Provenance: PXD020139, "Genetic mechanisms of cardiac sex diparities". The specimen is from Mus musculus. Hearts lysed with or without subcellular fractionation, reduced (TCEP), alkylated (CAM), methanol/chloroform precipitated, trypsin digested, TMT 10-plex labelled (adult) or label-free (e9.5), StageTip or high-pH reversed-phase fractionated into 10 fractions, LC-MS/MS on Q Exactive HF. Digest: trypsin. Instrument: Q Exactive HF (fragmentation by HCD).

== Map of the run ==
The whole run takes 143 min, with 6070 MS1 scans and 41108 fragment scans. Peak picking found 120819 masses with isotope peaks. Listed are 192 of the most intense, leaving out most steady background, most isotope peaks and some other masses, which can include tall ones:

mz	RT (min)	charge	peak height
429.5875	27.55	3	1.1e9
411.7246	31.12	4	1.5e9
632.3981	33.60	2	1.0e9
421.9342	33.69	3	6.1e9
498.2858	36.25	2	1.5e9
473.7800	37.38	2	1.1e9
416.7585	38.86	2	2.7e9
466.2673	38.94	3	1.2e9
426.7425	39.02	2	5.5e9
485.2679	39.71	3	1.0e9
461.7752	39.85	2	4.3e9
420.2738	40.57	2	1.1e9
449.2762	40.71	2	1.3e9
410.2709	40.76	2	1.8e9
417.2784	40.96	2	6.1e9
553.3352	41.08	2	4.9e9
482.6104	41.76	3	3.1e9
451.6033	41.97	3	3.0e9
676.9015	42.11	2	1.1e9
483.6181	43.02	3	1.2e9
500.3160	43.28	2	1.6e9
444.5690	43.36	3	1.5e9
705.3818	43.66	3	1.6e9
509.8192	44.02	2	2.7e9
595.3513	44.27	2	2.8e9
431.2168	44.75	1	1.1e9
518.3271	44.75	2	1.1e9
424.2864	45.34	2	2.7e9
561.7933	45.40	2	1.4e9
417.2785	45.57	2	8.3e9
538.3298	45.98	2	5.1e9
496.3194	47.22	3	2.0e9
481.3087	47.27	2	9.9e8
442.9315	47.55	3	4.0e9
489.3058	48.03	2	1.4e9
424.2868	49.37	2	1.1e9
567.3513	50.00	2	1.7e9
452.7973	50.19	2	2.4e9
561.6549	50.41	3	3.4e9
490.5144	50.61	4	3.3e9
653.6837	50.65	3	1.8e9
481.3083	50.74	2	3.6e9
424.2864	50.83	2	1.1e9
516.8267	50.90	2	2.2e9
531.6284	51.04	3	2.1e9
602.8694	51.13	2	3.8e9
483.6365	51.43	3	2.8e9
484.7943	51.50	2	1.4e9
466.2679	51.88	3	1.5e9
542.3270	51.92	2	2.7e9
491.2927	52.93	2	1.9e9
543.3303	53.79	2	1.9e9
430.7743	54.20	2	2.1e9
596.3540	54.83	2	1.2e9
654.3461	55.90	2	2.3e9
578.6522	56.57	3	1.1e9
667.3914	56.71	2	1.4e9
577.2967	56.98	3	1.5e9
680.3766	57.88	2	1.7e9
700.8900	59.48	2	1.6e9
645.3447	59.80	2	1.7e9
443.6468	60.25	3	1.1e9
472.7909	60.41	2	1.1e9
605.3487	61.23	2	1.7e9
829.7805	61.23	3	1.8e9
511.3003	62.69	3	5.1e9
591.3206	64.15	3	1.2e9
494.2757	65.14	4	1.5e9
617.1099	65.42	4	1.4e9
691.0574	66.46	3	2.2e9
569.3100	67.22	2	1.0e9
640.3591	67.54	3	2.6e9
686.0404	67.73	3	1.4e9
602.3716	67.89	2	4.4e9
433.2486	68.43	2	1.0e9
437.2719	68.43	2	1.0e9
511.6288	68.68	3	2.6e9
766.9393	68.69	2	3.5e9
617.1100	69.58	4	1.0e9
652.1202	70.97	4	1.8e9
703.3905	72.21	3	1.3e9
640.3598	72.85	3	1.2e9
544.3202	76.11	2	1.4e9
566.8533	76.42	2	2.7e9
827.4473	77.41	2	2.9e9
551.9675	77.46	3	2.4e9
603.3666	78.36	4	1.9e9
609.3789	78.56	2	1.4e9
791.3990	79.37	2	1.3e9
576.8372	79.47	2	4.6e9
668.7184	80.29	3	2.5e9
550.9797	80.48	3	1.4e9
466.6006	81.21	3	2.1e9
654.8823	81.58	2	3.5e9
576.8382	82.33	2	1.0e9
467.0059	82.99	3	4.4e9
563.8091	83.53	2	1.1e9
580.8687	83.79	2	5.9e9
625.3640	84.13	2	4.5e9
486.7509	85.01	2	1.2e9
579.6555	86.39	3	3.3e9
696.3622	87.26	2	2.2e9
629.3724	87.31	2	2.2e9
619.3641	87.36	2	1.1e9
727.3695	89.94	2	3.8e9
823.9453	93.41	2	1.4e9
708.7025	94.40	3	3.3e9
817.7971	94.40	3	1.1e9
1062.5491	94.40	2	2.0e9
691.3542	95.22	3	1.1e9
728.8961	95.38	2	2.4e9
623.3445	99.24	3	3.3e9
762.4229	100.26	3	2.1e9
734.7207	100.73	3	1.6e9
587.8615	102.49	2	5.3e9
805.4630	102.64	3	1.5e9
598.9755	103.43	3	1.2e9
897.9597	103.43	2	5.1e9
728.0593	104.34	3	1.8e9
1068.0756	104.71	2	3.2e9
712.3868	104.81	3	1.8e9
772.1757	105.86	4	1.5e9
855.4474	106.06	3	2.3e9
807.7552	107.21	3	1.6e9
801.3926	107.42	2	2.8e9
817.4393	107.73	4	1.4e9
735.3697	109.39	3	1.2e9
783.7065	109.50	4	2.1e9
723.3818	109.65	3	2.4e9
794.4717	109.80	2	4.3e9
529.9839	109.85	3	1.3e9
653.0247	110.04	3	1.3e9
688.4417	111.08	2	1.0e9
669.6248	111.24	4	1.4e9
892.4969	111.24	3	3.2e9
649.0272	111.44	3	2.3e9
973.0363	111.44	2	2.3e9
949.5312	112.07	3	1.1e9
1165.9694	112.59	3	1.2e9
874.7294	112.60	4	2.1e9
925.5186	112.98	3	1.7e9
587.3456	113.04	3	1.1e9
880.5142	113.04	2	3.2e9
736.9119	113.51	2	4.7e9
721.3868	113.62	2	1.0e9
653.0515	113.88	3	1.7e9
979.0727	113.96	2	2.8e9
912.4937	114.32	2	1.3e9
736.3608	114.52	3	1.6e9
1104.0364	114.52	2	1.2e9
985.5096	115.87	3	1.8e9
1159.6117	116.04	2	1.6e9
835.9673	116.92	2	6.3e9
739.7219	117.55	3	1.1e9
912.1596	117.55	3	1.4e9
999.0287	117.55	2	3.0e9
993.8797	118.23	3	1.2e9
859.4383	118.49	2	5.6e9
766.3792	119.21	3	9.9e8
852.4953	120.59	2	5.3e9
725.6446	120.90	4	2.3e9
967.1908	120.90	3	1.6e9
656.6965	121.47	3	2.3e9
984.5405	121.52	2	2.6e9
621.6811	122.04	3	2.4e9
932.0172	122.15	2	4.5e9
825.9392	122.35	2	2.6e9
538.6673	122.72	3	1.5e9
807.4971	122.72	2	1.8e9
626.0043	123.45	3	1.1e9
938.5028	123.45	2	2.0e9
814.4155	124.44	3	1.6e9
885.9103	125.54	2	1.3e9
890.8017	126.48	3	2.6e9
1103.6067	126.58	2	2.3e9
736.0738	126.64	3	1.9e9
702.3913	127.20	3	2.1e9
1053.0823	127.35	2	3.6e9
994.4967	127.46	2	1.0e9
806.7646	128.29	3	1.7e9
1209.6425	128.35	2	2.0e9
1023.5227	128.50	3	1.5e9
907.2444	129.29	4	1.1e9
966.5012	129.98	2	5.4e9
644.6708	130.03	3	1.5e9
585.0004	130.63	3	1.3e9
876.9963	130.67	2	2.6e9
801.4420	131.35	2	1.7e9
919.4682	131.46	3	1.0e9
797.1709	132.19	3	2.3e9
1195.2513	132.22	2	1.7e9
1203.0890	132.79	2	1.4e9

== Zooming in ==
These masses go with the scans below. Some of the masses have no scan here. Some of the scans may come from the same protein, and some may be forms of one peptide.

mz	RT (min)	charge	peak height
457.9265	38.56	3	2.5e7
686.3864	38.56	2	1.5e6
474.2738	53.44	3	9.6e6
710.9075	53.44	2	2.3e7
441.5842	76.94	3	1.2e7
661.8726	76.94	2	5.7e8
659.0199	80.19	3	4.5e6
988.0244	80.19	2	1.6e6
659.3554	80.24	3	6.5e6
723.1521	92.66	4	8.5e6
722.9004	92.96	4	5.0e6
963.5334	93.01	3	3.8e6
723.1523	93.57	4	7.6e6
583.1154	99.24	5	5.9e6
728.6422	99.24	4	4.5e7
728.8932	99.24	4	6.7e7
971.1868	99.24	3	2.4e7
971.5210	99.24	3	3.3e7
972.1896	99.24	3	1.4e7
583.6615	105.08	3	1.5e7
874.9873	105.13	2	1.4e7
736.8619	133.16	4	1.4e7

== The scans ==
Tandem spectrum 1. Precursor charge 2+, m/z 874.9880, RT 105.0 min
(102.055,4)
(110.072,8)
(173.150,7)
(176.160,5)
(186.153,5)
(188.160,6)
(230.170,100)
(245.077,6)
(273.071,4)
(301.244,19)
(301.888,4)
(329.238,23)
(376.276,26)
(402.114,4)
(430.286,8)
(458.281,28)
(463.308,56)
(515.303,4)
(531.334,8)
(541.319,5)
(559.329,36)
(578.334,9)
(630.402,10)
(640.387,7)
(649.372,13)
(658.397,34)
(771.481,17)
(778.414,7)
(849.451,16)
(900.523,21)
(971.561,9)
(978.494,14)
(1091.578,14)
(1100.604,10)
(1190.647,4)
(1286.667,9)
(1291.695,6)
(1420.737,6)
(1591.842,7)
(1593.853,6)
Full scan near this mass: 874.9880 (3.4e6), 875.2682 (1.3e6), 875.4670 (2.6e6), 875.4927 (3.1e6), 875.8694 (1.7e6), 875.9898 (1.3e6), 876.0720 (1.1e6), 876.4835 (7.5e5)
Leading candidate: [TMT6plex]-VETVIEAEADSK[TMT6plex]
Confidence in the match: very high, 99%
Competing matches: none in contention
Source protein: Titin (Ttn, A2ASS6)
Peaks accounted for: 230.170 -> intact tag | 463.308 -> y2 | 559.329 -> b3 | 658.397 -> b4 | 458.281 -> b2 | 376.276 -> y1 | 329.238 -> b1 | 900.523 -> b6 | 301.244 -> a1 | 771.481 -> b5 | 849.451 -> y6 | 978.494 -> y7 | 1091.578 -> y8 | 649.372 -> y4 | 630.402 -> a4 | 1100.604 -> b8 | 578.334 -> y3 | 971.561 -> b7 | 1286.667 -> b10 | 430.286 -> a2 | 531.334 -> a3 | 778.414 -> y5 | 640.387 -> b4-18 | 1420.737 -> y11 | 1291.695 -> y10 | 541.319 -> b3-18 | 1190.647 -> y9 | 102.055 -> immonium E

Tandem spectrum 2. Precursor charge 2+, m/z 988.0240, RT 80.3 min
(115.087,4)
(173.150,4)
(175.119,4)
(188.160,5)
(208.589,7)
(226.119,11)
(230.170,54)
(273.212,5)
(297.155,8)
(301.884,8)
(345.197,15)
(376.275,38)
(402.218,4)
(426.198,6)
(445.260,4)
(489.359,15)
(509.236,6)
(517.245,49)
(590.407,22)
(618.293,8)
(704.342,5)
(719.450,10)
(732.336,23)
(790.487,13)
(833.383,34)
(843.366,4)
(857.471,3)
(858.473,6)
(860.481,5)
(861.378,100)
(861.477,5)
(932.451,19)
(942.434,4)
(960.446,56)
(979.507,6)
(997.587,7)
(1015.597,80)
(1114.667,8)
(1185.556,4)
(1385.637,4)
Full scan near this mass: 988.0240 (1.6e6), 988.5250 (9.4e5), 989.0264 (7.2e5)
Leading candidate: [TMT6plex]-DGDTNEVPQAETLK[TMT6plex]
Confidence in the match: very high, 99%
Competing matches: none in contention
Source protein: Titin (Ttn, A2ASS6)
Peaks accounted for: 861.378 -> b6 | 1015.597 -> y7 | 960.446 -> b7 | 230.170 -> intact tag | 517.245 -> b3 | 376.275 -> y1 | 833.383 -> a6 | 732.336 -> b5 | 590.407 -> y3 | 932.451 -> a7 | 489.359 -> y2 | 345.197 -> b1 | 790.487 -> y5 | 226.119 -> internal-PQ | 719.450 -> y4 | 1114.667 -> y8 | 618.293 -> b4 | 297.155 -> internal-PQA | 997.587 -> y7-18 | 979.507 -> parent-17^2 | 426.198 -> internal-PQAE | 704.342 -> a5 | 1185.556 -> b9 | 843.366 -> b6-18 | 402.218 -> b2 | 1385.637 -> b11 | 942.434 -> b7-18

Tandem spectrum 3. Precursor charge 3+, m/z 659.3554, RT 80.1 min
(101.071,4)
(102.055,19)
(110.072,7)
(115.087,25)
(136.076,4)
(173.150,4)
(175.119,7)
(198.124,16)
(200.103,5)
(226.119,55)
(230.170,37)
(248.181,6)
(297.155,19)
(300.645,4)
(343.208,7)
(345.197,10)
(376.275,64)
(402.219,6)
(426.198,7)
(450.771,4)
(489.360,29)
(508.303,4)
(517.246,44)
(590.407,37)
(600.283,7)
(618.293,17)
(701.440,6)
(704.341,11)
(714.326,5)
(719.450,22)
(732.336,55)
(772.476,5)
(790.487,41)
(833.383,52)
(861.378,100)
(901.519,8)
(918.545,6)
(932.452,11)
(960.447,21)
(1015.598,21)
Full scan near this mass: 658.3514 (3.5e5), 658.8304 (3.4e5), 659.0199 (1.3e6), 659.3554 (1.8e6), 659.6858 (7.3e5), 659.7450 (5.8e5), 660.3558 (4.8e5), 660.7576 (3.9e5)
Leading candidate: [TMT6plex]-DGDTNEVPQAETLK[TMT6plex] isolated at M+1
Confidence in the match: very high, 99%
Competing matches: none in contention
Source protein: Titin (Ttn, A2ASS6)
Peaks accounted for: 861.378 -> b6 | 376.275 -> y1 | 226.119 -> internal-PQ | 732.336 -> b5 | 833.383 -> a6 | 517.246 -> b3 | 790.487 -> y5 | 590.407 -> y3 | 230.170 -> intact tag | 489.360 -> y2 | 719.450 -> y4 | 1015.598 -> y7 | 960.447 -> b7 | 297.155 -> internal-PQA | 102.055 -> immonium E | 618.293 -> b4 | 198.124 -> internal-PQ-28 | 932.452 -> a7 | 704.341 -> a5 | 345.197 -> b1 | 901.519 -> y6-17 | 426.198 -> internal-PQAE | 600.283 -> b4-18 | 701.440 -> y4-18 | 918.545 -> y6 | 402.219 -> b2 | 772.476 -> y5-18 | 714.326 -> b5-18 | 200.103 -> internal-QA | 101.071 -> immonium Q | 450.771 -> y6-18^2 | 508.303 -> y7^2

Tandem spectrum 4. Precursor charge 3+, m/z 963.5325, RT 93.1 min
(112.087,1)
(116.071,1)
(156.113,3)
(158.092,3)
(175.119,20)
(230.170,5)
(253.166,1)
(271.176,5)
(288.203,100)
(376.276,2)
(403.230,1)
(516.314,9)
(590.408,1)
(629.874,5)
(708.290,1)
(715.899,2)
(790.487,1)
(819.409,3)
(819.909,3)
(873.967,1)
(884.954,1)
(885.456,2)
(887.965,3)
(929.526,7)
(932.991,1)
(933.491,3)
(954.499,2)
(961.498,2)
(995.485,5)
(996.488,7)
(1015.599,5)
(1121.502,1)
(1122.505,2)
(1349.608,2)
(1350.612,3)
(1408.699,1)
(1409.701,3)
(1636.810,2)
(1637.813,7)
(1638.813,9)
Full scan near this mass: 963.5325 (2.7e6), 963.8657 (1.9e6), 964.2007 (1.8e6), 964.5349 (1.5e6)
Relative to scan 2, the neutral mass is about 913.54 Da heavier. Recurring here: that scan's y1, y3, y5 and y7.
Leading candidate: [TMT6plex]-VESQLK[TMT6plex]DGDTNEVPQAETLK[TMT6plex]
Confidence in the match: high, 90%
Competing matches: none in contention
Source protein: Titin (Ttn, A2ASS6)
Peaks accounted for: 230.170 -> intact tag | 629.874 -> b7^2 | 1015.599 -> y7 | 887.965 -> b12^2 | 376.276 -> y1 | 715.899 -> b9^2 | 790.487 -> y5 | 590.408 -> y3

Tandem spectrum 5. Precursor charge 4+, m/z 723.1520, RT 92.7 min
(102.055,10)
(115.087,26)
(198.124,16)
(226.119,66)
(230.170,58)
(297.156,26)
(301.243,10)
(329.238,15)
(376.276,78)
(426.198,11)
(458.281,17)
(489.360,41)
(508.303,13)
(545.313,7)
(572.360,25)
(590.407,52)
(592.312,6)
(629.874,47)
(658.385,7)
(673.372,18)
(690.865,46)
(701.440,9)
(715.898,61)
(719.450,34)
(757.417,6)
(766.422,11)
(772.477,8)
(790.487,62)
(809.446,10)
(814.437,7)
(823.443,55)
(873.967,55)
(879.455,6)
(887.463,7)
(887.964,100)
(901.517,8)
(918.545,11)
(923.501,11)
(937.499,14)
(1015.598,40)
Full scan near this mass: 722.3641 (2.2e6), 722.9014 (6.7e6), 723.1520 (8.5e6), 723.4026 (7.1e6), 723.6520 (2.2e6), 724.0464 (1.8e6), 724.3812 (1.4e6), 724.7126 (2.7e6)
Leading candidate: [TMT6plex]-VESQLK[TMT6plex]DGDTNEVPQAETLK[TMT6plex] isolated at M+1
Confidence in the match: very high, 99%
Competing matches: none in contention
Source protein: Titin (Ttn, A2ASS6)
Peaks accounted for: 887.964 -> b12^2 | 376.276 -> y1 | 226.119 -> internal-PQ | 790.487 -> y5 | 715.898 -> b9^2 | 230.170 -> intact tag | 823.443 -> b11^2 | 590.407 -> y3 | 629.874 -> b7^2 | 489.360 -> y2 | 1015.598 -> y7 | 719.450 -> y4 | 297.156 -> internal-PQA | 572.360 -> b6^2 | 673.372 -> b4 | 458.281 -> b2 | 198.124 -> internal-PQ-28 | 329.238 -> b1 | 937.499 -> b13^2 | 508.303 -> y7^2 | 766.422 -> b10^2 | 918.545 -> y6 | 426.198 -> internal-PQAE | 102.055 -> immonium E | 301.243 -> a1 | 701.440 -> y4-18 | 772.477 -> y5-18 | 901.517 -> y6-17 | 545.313 -> b3 | 658.385 -> b8^2 | 814.437 -> b11-18^2 | 757.417 -> b10-18^2 | 879.455 -> b12-17^2

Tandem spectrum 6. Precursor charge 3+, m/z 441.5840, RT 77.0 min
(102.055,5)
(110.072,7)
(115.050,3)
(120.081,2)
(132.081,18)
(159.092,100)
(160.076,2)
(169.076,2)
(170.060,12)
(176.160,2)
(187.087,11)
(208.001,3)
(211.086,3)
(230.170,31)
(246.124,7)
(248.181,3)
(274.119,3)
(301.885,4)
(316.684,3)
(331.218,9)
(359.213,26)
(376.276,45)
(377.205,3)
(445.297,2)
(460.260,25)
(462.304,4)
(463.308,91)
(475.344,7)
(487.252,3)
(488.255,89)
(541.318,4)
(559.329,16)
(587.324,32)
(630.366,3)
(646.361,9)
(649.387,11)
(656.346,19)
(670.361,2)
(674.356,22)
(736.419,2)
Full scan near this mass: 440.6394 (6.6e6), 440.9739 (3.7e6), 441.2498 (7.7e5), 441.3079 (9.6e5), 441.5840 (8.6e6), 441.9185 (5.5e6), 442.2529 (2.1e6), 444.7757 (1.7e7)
Leading candidate: [TMT6plex]-EEVSWSK[TMT6plex]
Confidence in the match: very high, 99%
Competing matches: none in contention
Source protein: Titin (Ttn, A2ASS6) (or a close relative)
Peaks accounted for: 159.092 -> immonium W | 463.308 -> y2 | 488.255 -> b2 | 376.276 -> y1 | 587.324 -> b3 | 230.170 -> intact tag | 359.213 -> b1 | 460.260 -> a2 | 674.356 -> b4 | 656.346 -> b4-18 | 559.329 -> a3 | 649.387 -> y3 | 331.218 -> a1 | 646.361 -> a4 | 246.124 -> internal-SW-28 | 102.055 -> immonium E | 274.119 -> internal-SW | 316.684 -> y3-17^2 | 445.297 -> y2-18 | 736.419 -> y4

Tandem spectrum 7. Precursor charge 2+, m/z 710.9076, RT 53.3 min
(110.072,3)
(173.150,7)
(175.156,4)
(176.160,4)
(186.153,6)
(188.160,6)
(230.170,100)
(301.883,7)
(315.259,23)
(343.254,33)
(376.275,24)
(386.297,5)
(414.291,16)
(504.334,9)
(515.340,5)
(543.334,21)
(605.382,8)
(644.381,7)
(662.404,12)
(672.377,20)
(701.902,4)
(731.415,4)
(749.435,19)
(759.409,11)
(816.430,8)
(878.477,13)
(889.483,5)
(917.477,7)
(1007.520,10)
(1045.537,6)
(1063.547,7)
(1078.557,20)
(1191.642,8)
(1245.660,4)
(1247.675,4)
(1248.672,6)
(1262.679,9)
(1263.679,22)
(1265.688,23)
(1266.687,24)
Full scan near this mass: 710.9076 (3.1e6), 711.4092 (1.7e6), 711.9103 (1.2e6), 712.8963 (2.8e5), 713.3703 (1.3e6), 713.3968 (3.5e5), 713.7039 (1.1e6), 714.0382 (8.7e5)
Leading candidate: [TMT6plex]-LAEESGTQK[TMT6plex]
Confidence in the match: very high, 99%
Competing matches: none in contention
Source protein: Titin (Ttn, A2ASS6)
Peaks accounted for: 230.170 -> intact tag | 343.254 -> b1 | 376.275 -> y1 | 315.259 -> a1 | 543.334 -> b3 | 1078.557 -> y8 | 672.377 -> b4 | 749.435 -> y5 | 414.291 -> b2 | 878.477 -> y6 | 662.404 -> y4 | 759.409 -> b5 | 1007.520 -> y7 | 504.334 -> y2 | 816.430 -> b6 | 605.382 -> y3 | 917.477 -> b7 | 644.381 -> a4 | 1045.537 -> b8 | 515.340 -> a3 | 889.483 -> a7 | 386.297 -> a2 | 701.902 -> parent-18^2 | 731.415 -> a5

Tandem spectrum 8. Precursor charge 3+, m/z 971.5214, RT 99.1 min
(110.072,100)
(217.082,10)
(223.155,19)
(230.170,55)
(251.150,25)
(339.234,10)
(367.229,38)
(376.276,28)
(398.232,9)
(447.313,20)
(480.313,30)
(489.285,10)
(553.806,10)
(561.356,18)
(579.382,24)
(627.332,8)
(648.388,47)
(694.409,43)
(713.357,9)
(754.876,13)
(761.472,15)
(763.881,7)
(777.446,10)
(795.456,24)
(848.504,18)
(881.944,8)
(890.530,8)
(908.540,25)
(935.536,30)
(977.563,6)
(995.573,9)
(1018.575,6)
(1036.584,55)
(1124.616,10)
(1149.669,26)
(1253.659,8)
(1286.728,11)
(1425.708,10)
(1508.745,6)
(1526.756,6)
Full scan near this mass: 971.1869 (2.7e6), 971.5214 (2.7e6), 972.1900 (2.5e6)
Leading candidate: [TMT6plex]-HLVDTISEEGDTVHLTSSISNAK[TMT6plex] isolated at M+1
Confidence in the match: very high, 99%
Competing matches: none in contention
Source protein: Titin (Ttn, A2ASS6)
Peaks accounted for: 110.072 -> immonium H | 230.170 -> intact tag | 1036.584 -> y8 | 648.388 -> y4 | 694.409 -> b4 | 367.229 -> b1 | 480.313 -> b2 | 935.536 -> y7 | 376.276 -> y1 | 1149.669 -> y9 | 908.540 -> b6 | 251.150 -> internal-HL | 579.382 -> b3 | 795.456 -> b5 | 447.313 -> y2 | 223.155 -> internal-HL-28 | 848.504 -> y6 | 561.356 -> y3 | 761.472 -> y5 | 754.876 -> b12-18^2 | 1286.728 -> y10 | 1124.616 -> b8 | 1425.708 -> b11 | 553.806 -> b8-18^2 | 339.234 -> a1 | 777.446 -> b5-18 | 489.285 -> b7-18^2 | 217.082 -> internal-DT | 713.357 -> b11^2 | 995.573 -> b7 | 398.232 -> b5^2 | 890.530 -> b6-18 | 1253.659 -> b9 | 881.944 -> b14^2 | 627.332 -> b9^2 | 763.881 -> b12^2 | 1526.756 -> b12 | 1508.745 -> b12-18 | 1018.575 -> y8-18 | 977.563 -> b7-18

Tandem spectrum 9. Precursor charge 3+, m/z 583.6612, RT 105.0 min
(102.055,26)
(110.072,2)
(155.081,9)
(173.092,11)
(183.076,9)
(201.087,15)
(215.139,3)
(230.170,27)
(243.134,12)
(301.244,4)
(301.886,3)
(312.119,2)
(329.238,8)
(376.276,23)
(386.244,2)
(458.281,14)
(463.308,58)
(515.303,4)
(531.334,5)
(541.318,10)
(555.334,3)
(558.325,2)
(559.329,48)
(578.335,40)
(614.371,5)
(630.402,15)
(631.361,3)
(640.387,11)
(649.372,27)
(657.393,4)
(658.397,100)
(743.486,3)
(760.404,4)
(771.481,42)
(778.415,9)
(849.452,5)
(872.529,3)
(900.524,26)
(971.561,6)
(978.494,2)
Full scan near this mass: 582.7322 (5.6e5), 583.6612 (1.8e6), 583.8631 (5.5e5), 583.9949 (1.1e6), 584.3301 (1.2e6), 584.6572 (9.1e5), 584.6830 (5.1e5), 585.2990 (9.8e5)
The same neutral mass as scan 1, in a different charge state and at about the same time. The peaks in common include scan 1's b7, y1, y2, y3, y4, y5, y6 and y7.
Leading candidate: [TMT6plex]-VETVIEAEADSK[TMT6plex]
Confidence in the match: very high, 99%
Competing matches: none in contention
Source protein: Titin (Ttn, A2ASS6)
Peaks accounted for: 658.397 -> b4 | 463.308 -> y2 | 559.329 -> b3 | 771.481 -> b5 | 578.335 -> y3 | 649.372 -> y4 | 230.170 -> intact tag | 102.055 -> immonium E | 900.524 -> b6 | 376.276 -> y1 | 201.087 -> internal-EA | 630.402 -> a4 | 458.281 -> b2 | 243.134 -> internal-IE | 173.092 -> internal-EA-28 | 640.387 -> b4-18 | 541.318 -> b3-18 | 778.415 -> y5 | 183.076 -> internal-EA-18 | 329.238 -> b1 | 971.561 -> b7 | 849.452 -> y6 | 531.334 -> a3 | 760.404 -> y5-18 | 301.244 -> a1 | 872.529 -> a6 | 215.139 -> internal-IE-28 | 631.361 -> y4-18 | 743.486 -> a5 | 978.494 -> y7

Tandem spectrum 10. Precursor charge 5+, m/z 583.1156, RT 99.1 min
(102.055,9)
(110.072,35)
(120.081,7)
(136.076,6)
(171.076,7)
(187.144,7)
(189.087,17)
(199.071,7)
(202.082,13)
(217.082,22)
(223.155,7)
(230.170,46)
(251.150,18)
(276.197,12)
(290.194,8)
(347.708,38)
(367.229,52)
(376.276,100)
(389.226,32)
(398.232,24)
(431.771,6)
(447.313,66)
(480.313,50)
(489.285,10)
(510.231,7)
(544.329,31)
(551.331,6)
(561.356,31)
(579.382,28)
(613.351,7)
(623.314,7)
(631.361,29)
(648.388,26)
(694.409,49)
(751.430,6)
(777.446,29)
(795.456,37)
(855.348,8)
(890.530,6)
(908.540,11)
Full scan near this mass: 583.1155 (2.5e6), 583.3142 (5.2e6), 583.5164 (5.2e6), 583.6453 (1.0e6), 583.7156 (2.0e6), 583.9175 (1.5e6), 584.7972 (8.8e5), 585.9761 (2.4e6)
Leading candidate: [TMT6plex]-HLVDTISEEGDTVHLTSSISNAK[TMT6plex]
Confidence in the match: high, 90%
Competing matches: none in contention
Source protein: Titin (Ttn, A2ASS6)
Peaks accounted for: 376.276 -> y1 | 447.313 -> y2 | 367.229 -> b1 | 480.313 -> b2 | 694.409 -> b4 | 230.170 -> intact tag | 347.708 -> b4^2 | 795.456 -> b5 | 110.072 -> immonium H | 389.226 -> b5-18^2 | 544.329 -> y3-17 | 561.356 -> y3 | 631.361 -> y4-17 | 777.446 -> b5-18 | 579.382 -> b3 | 648.388 -> y4 | 398.232 -> b5^2 | 217.082 -> internal-DT | 251.150 -> internal-HL | 189.087 -> internal-TS | 202.082 -> internal-SN | 908.540 -> b6 | 489.285 -> b7-18^2 | 102.055 -> immonium E | 290.194 -> b3^2 | 223.155 -> internal-HL-28 | 199.071 -> internal-DT-18 | 171.076 -> internal-TS-18 | 890.530 -> b6-18

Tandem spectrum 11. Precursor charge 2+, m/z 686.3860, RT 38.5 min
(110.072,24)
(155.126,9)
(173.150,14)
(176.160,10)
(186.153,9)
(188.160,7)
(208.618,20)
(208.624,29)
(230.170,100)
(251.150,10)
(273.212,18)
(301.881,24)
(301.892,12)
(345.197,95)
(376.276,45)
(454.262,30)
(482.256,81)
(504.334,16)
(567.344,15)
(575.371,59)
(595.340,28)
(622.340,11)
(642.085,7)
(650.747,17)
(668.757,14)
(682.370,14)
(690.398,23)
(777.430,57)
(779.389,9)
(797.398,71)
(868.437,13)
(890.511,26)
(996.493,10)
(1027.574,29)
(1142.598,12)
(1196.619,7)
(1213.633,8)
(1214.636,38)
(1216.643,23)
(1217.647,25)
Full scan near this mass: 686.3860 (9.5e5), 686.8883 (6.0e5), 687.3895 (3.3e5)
Leading candidate: [TMT6plex]-DHLSDAQK[TMT6plex]
Confidence in the match: very high, 99%
Competing matches: none in contention
Source protein: Titin (Ttn, A2ASS6)
Peaks accounted for: 230.170 -> intact tag | 345.197 -> b1 | 482.256 -> b2 | 797.398 -> b5 | 575.371 -> y3 | 777.430 -> y5 | 376.276 -> y1 | 454.262 -> a2 | 1027.574 -> y7 | 595.340 -> b3 | 890.511 -> y6 | 110.072 -> immonium H | 690.398 -> y4 | 504.334 -> y2 | 567.344 -> a3 | 682.370 -> b4 | 868.437 -> b6 | 996.493 -> b7 | 251.150 -> internal-HL | 779.389 -> b5-18

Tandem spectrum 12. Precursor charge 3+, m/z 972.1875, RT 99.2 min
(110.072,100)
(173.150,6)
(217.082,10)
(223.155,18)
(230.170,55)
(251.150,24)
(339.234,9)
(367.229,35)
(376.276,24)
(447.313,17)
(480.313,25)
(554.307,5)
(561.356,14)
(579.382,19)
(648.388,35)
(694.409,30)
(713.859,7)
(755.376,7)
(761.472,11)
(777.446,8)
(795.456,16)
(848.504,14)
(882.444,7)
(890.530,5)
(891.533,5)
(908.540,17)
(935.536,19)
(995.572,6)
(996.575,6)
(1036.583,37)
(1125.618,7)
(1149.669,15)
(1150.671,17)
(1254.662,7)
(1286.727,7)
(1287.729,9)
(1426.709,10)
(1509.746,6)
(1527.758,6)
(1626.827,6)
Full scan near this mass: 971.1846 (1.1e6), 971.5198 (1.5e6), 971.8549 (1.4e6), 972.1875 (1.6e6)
Leading candidate: [TMT6plex]-HLVDTISEEGDTVHLTSSISNAK[TMT6plex] isolated at M+3
Confidence in the match: very high, 99%
Competing matches: none in contention
Source protein: Titin (Ttn, A2ASS6)
Peaks accounted for: 110.072 -> immonium H | 230.170 -> intact tag | 1036.583 -> y8 | 648.388 -> y4 | 367.229 -> b1 | 694.409 -> b4 | 480.313 -> b2 | 251.150 -> internal-HL | 376.276 -> y1 | 579.382 -> b3 | 935.536 -> y7 | 223.155 -> internal-HL-28 | 1150.671 -> y9 13C | 908.540 -> b6 | 447.313 -> y2 | 795.456 -> b5 | 1149.669 -> y9 | 561.356 -> y3 | 848.504 -> y6 | 761.472 -> y5 | 217.082 -> internal-DT | 339.234 -> a1 | 1287.729 -> y10 13C | 777.446 -> b5-18 | 1286.727 -> y10 | 996.575 -> b7 13C | 995.572 -> b7 | 891.533 -> b6-18 13C | 890.530 -> b6-18

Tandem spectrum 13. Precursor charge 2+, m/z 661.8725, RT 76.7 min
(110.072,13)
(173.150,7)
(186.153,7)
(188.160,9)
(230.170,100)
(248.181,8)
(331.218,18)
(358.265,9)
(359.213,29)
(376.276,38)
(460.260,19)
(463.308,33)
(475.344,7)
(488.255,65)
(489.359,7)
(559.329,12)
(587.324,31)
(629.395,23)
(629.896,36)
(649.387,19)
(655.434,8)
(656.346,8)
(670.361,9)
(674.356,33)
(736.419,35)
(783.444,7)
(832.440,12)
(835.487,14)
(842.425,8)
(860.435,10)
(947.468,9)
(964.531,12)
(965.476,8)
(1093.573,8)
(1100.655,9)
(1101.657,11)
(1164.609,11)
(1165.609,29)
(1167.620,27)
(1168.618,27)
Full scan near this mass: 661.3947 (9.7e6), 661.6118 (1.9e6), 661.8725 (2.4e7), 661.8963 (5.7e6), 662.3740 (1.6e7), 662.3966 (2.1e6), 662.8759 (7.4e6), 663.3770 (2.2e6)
The same neutral mass as scan 6, at another charge and at about the same time. Shared peaks include scan 6's b1, b2, b3, b4, y1, y2, y3 and y4.
Leading candidate: [TMT6plex]-EEVSWSK[TMT6plex]
Confidence in the match: very high, 99%
Competing matches: none in contention
Source protein: Titin (Ttn, A2ASS6) (or a close relative)
Peaks accounted for: 230.170 -> intact tag | 488.255 -> b2 | 376.276 -> y1 | 736.419 -> y4 | 674.356 -> b4 | 463.308 -> y2 | 587.324 -> b3 | 359.213 -> b1 | 649.387 -> y3 | 460.260 -> a2 | 331.218 -> a1 | 835.487 -> y5 | 832.440 -> a5 | 559.329 -> a3 | 964.531 -> y6 | 860.435 -> b5 | 947.468 -> b6 | 358.265 -> y1-18 | 656.346 -> b4-18 | 842.425 -> b5-18

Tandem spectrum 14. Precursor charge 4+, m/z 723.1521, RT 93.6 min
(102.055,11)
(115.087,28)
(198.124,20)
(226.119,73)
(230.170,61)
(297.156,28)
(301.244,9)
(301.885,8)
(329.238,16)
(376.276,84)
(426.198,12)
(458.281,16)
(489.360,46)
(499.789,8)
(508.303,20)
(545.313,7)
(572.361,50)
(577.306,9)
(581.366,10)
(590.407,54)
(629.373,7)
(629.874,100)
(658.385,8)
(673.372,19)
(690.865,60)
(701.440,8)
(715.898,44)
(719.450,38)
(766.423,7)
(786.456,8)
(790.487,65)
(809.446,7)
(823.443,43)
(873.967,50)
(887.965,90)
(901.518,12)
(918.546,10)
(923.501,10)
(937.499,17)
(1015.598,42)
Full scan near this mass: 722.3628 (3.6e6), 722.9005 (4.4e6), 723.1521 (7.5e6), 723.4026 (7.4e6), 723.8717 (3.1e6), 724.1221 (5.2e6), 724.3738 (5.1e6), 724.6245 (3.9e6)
Leading candidate: [TMT6plex]-VESQLK[TMT6plex]DGDTNEVPQAETLK[TMT6plex] isolated at M+1
Confidence in the match: very high, 99%
Competing matches: none in contention
Source protein: Titin (Ttn, A2ASS6)
Peaks accounted for: 629.874 -> b7^2 | 887.965 -> b12^2 | 376.276 -> y1 | 226.119 -> internal-PQ | 790.487 -> y5 | 230.170 -> intact tag | 590.407 -> y3 | 572.361 -> b6^2 | 489.360 -> y2 | 715.898 -> b9^2 | 823.443 -> b11^2 | 1015.598 -> y7 | 719.450 -> y4 | 297.156 -> internal-PQA | 508.303 -> y7^2 | 198.124 -> internal-PQ-28 | 673.372 -> b4 | 937.499 -> b13^2 | 329.238 -> b1 | 458.281 -> b2 | 426.198 -> internal-PQAE | 901.518 -> y6-17 | 102.055 -> immonium E | 918.546 -> y6 | 301.244 -> a1 | 786.456 -> b5 | 658.385 -> b8^2 | 499.789 -> y7-17^2 | 701.440 -> y4-18 | 545.313 -> b3 | 766.423 -> b10^2

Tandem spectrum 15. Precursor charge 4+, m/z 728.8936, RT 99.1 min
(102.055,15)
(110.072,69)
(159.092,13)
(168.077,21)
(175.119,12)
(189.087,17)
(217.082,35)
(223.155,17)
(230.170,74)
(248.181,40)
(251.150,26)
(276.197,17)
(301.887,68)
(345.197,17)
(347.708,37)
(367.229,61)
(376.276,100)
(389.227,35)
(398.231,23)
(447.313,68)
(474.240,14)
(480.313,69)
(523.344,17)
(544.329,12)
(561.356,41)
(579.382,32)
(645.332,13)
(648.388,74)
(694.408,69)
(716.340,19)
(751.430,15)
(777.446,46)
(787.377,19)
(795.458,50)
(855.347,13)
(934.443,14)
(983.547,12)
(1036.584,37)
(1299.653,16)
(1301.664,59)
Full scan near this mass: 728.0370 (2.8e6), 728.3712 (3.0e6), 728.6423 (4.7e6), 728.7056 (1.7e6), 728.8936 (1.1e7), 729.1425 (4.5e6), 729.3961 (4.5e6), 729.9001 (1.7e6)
Leading candidate: [TMT6plex]-HLVDTISEEGDTVHLTSSISNAK[TMT6plex] isolated at M+1
Confidence in the match: high, 90%
Competing matches: none in contention
Source protein: Titin (Ttn, A2ASS6)
Peaks accounted for: 376.276 -> y1 | 648.388 -> y4 | 230.170 -> intact tag | 694.408 -> b4 | 480.313 -> b2 | 110.072 -> immonium H | 447.313 -> y2 | 367.229 -> b1 | 795.458 -> b5 | 777.446 -> b5-18 | 561.356 -> y3 | 1036.584 -> y8 | 347.708 -> b4^2 | 389.227 -> b5-18^2 | 217.082 -> internal-DT | 579.382 -> b3 | 251.150 -> internal-HL | 398.231 -> b5^2 | 223.155 -> internal-HL-28 | 189.087 -> internal-TS | 102.055 -> immonium E | 544.329 -> y3-17

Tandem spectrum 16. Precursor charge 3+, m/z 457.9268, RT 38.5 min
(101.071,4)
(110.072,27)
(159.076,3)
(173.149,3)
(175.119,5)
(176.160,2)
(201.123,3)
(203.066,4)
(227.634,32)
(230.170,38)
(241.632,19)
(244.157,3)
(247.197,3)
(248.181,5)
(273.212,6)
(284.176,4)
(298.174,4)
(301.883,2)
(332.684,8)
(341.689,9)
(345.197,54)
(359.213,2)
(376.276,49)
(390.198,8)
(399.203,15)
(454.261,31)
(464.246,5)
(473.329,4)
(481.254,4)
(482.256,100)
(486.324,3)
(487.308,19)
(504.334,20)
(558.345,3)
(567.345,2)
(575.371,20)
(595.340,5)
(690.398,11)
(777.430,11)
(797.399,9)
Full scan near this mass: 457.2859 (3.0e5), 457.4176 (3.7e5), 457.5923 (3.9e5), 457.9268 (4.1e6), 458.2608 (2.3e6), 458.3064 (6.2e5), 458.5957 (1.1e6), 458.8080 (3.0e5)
Same neutral mass as scan 11, at another charge and at about the same time. Recurring here: scan 11's b2, b3, b5, y1, y2, y3, y4 and y5.
Leading candidate: [TMT6plex]-DHLSDAQK[TMT6plex]
Confidence in the match: very high, 99%
Competing matches: none in contention
Source protein: Titin (Ttn, A2ASS6)
Peaks accounted for: 482.256 -> b2 | 345.197 -> b1 | 376.276 -> y1 | 230.170 -> intact tag | 454.261 -> a2 | 110.072 -> immonium H | 575.371 -> y3 | 504.334 -> y2 | 241.632 -> b2^2 | 487.308 -> y2-17 | 399.203 -> b5^2 | 690.398 -> y4 | 777.430 -> y5 | 341.689 -> b4^2 | 797.399 -> b5 | 390.198 -> b5-18^2 | 332.684 -> b4-18^2 | 464.246 -> b2-18 | 595.340 -> b3 | 298.174 -> b3^2 | 203.066 -> internal-SD | 101.071 -> immonium Q | 558.345 -> y3-17 | 201.123 -> internal-LS | 486.324 -> y2-18 | 244.157 -> y2-17^2 | 567.345 -> a3

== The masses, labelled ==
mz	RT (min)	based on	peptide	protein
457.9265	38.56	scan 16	[TMT6plex]-DHLSDAQK[TMT6plex]	Ttn
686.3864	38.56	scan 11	[TMT6plex]-DHLSDAQK[TMT6plex]	Ttn
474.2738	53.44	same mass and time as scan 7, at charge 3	[TMT6plex]-LAEESGTQK[TMT6plex]	Ttn
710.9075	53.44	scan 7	[TMT6plex]-LAEESGTQK[TMT6plex]	Ttn
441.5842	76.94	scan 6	[TMT6plex]-EEVSWSK[TMT6plex]	Ttn (or a close relative)
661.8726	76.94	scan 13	[TMT6plex]-EEVSWSK[TMT6plex]	Ttn (or a close relative)
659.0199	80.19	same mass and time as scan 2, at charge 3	[TMT6plex]-DGDTNEVPQAETLK[TMT6plex]	Ttn
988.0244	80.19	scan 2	[TMT6plex]-DGDTNEVPQAETLK[TMT6plex]	Ttn
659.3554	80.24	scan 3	[TMT6plex]-DGDTNEVPQAETLK[TMT6plex] isolated at M+1	Ttn
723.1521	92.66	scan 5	[TMT6plex]-VESQLK[TMT6plex]DGDTNEVPQAETLK[TMT6plex] isolated at M+1	Ttn
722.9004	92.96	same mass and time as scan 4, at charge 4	[TMT6plex]-VESQLK[TMT6plex]DGDTNEVPQAETLK[TMT6plex]	Ttn
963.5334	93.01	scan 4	[TMT6plex]-VESQLK[TMT6plex]DGDTNEVPQAETLK[TMT6plex]	Ttn
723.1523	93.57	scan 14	[TMT6plex]-VESQLK[TMT6plex]DGDTNEVPQAETLK[TMT6plex] isolated at M+1	Ttn
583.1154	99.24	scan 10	[TMT6plex]-HLVDTISEEGDTVHLTSSISNAK[TMT6plex]	Ttn
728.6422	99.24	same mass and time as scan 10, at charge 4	[TMT6plex]-HLVDTISEEGDTVHLTSSISNAK[TMT6plex]	Ttn
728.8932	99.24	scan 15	[TMT6plex]-HLVDTISEEGDTVHLTSSISNAK[TMT6plex] isolated at M+1	Ttn
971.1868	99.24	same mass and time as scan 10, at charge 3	[TMT6plex]-HLVDTISEEGDTVHLTSSISNAK[TMT6plex]	Ttn
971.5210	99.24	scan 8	[TMT6plex]-HLVDTISEEGDTVHLTSSISNAK[TMT6plex] isolated at M+1	Ttn
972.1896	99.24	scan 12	[TMT6plex]-HLVDTISEEGDTVHLTSSISNAK[TMT6plex] isolated at M+3	Ttn
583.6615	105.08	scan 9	[TMT6plex]-VETVIEAEADSK[TMT6plex]	Ttn
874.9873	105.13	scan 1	[TMT6plex]-VETVIEAEADSK[TMT6plex]	Ttn
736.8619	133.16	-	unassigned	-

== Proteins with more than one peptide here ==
- Scans 1, 2, 3, 4, 5, 6, 7, 8, 9, 10, 11, 12, 13, 14, 15 and 16: 7 peptides of Titin (Ttn, A2ASS6). These scans cover residues 4172-4191, 4197-4232 and 4256-4278 of its 35213 residues. 1 of the peptides could also come from a close relative.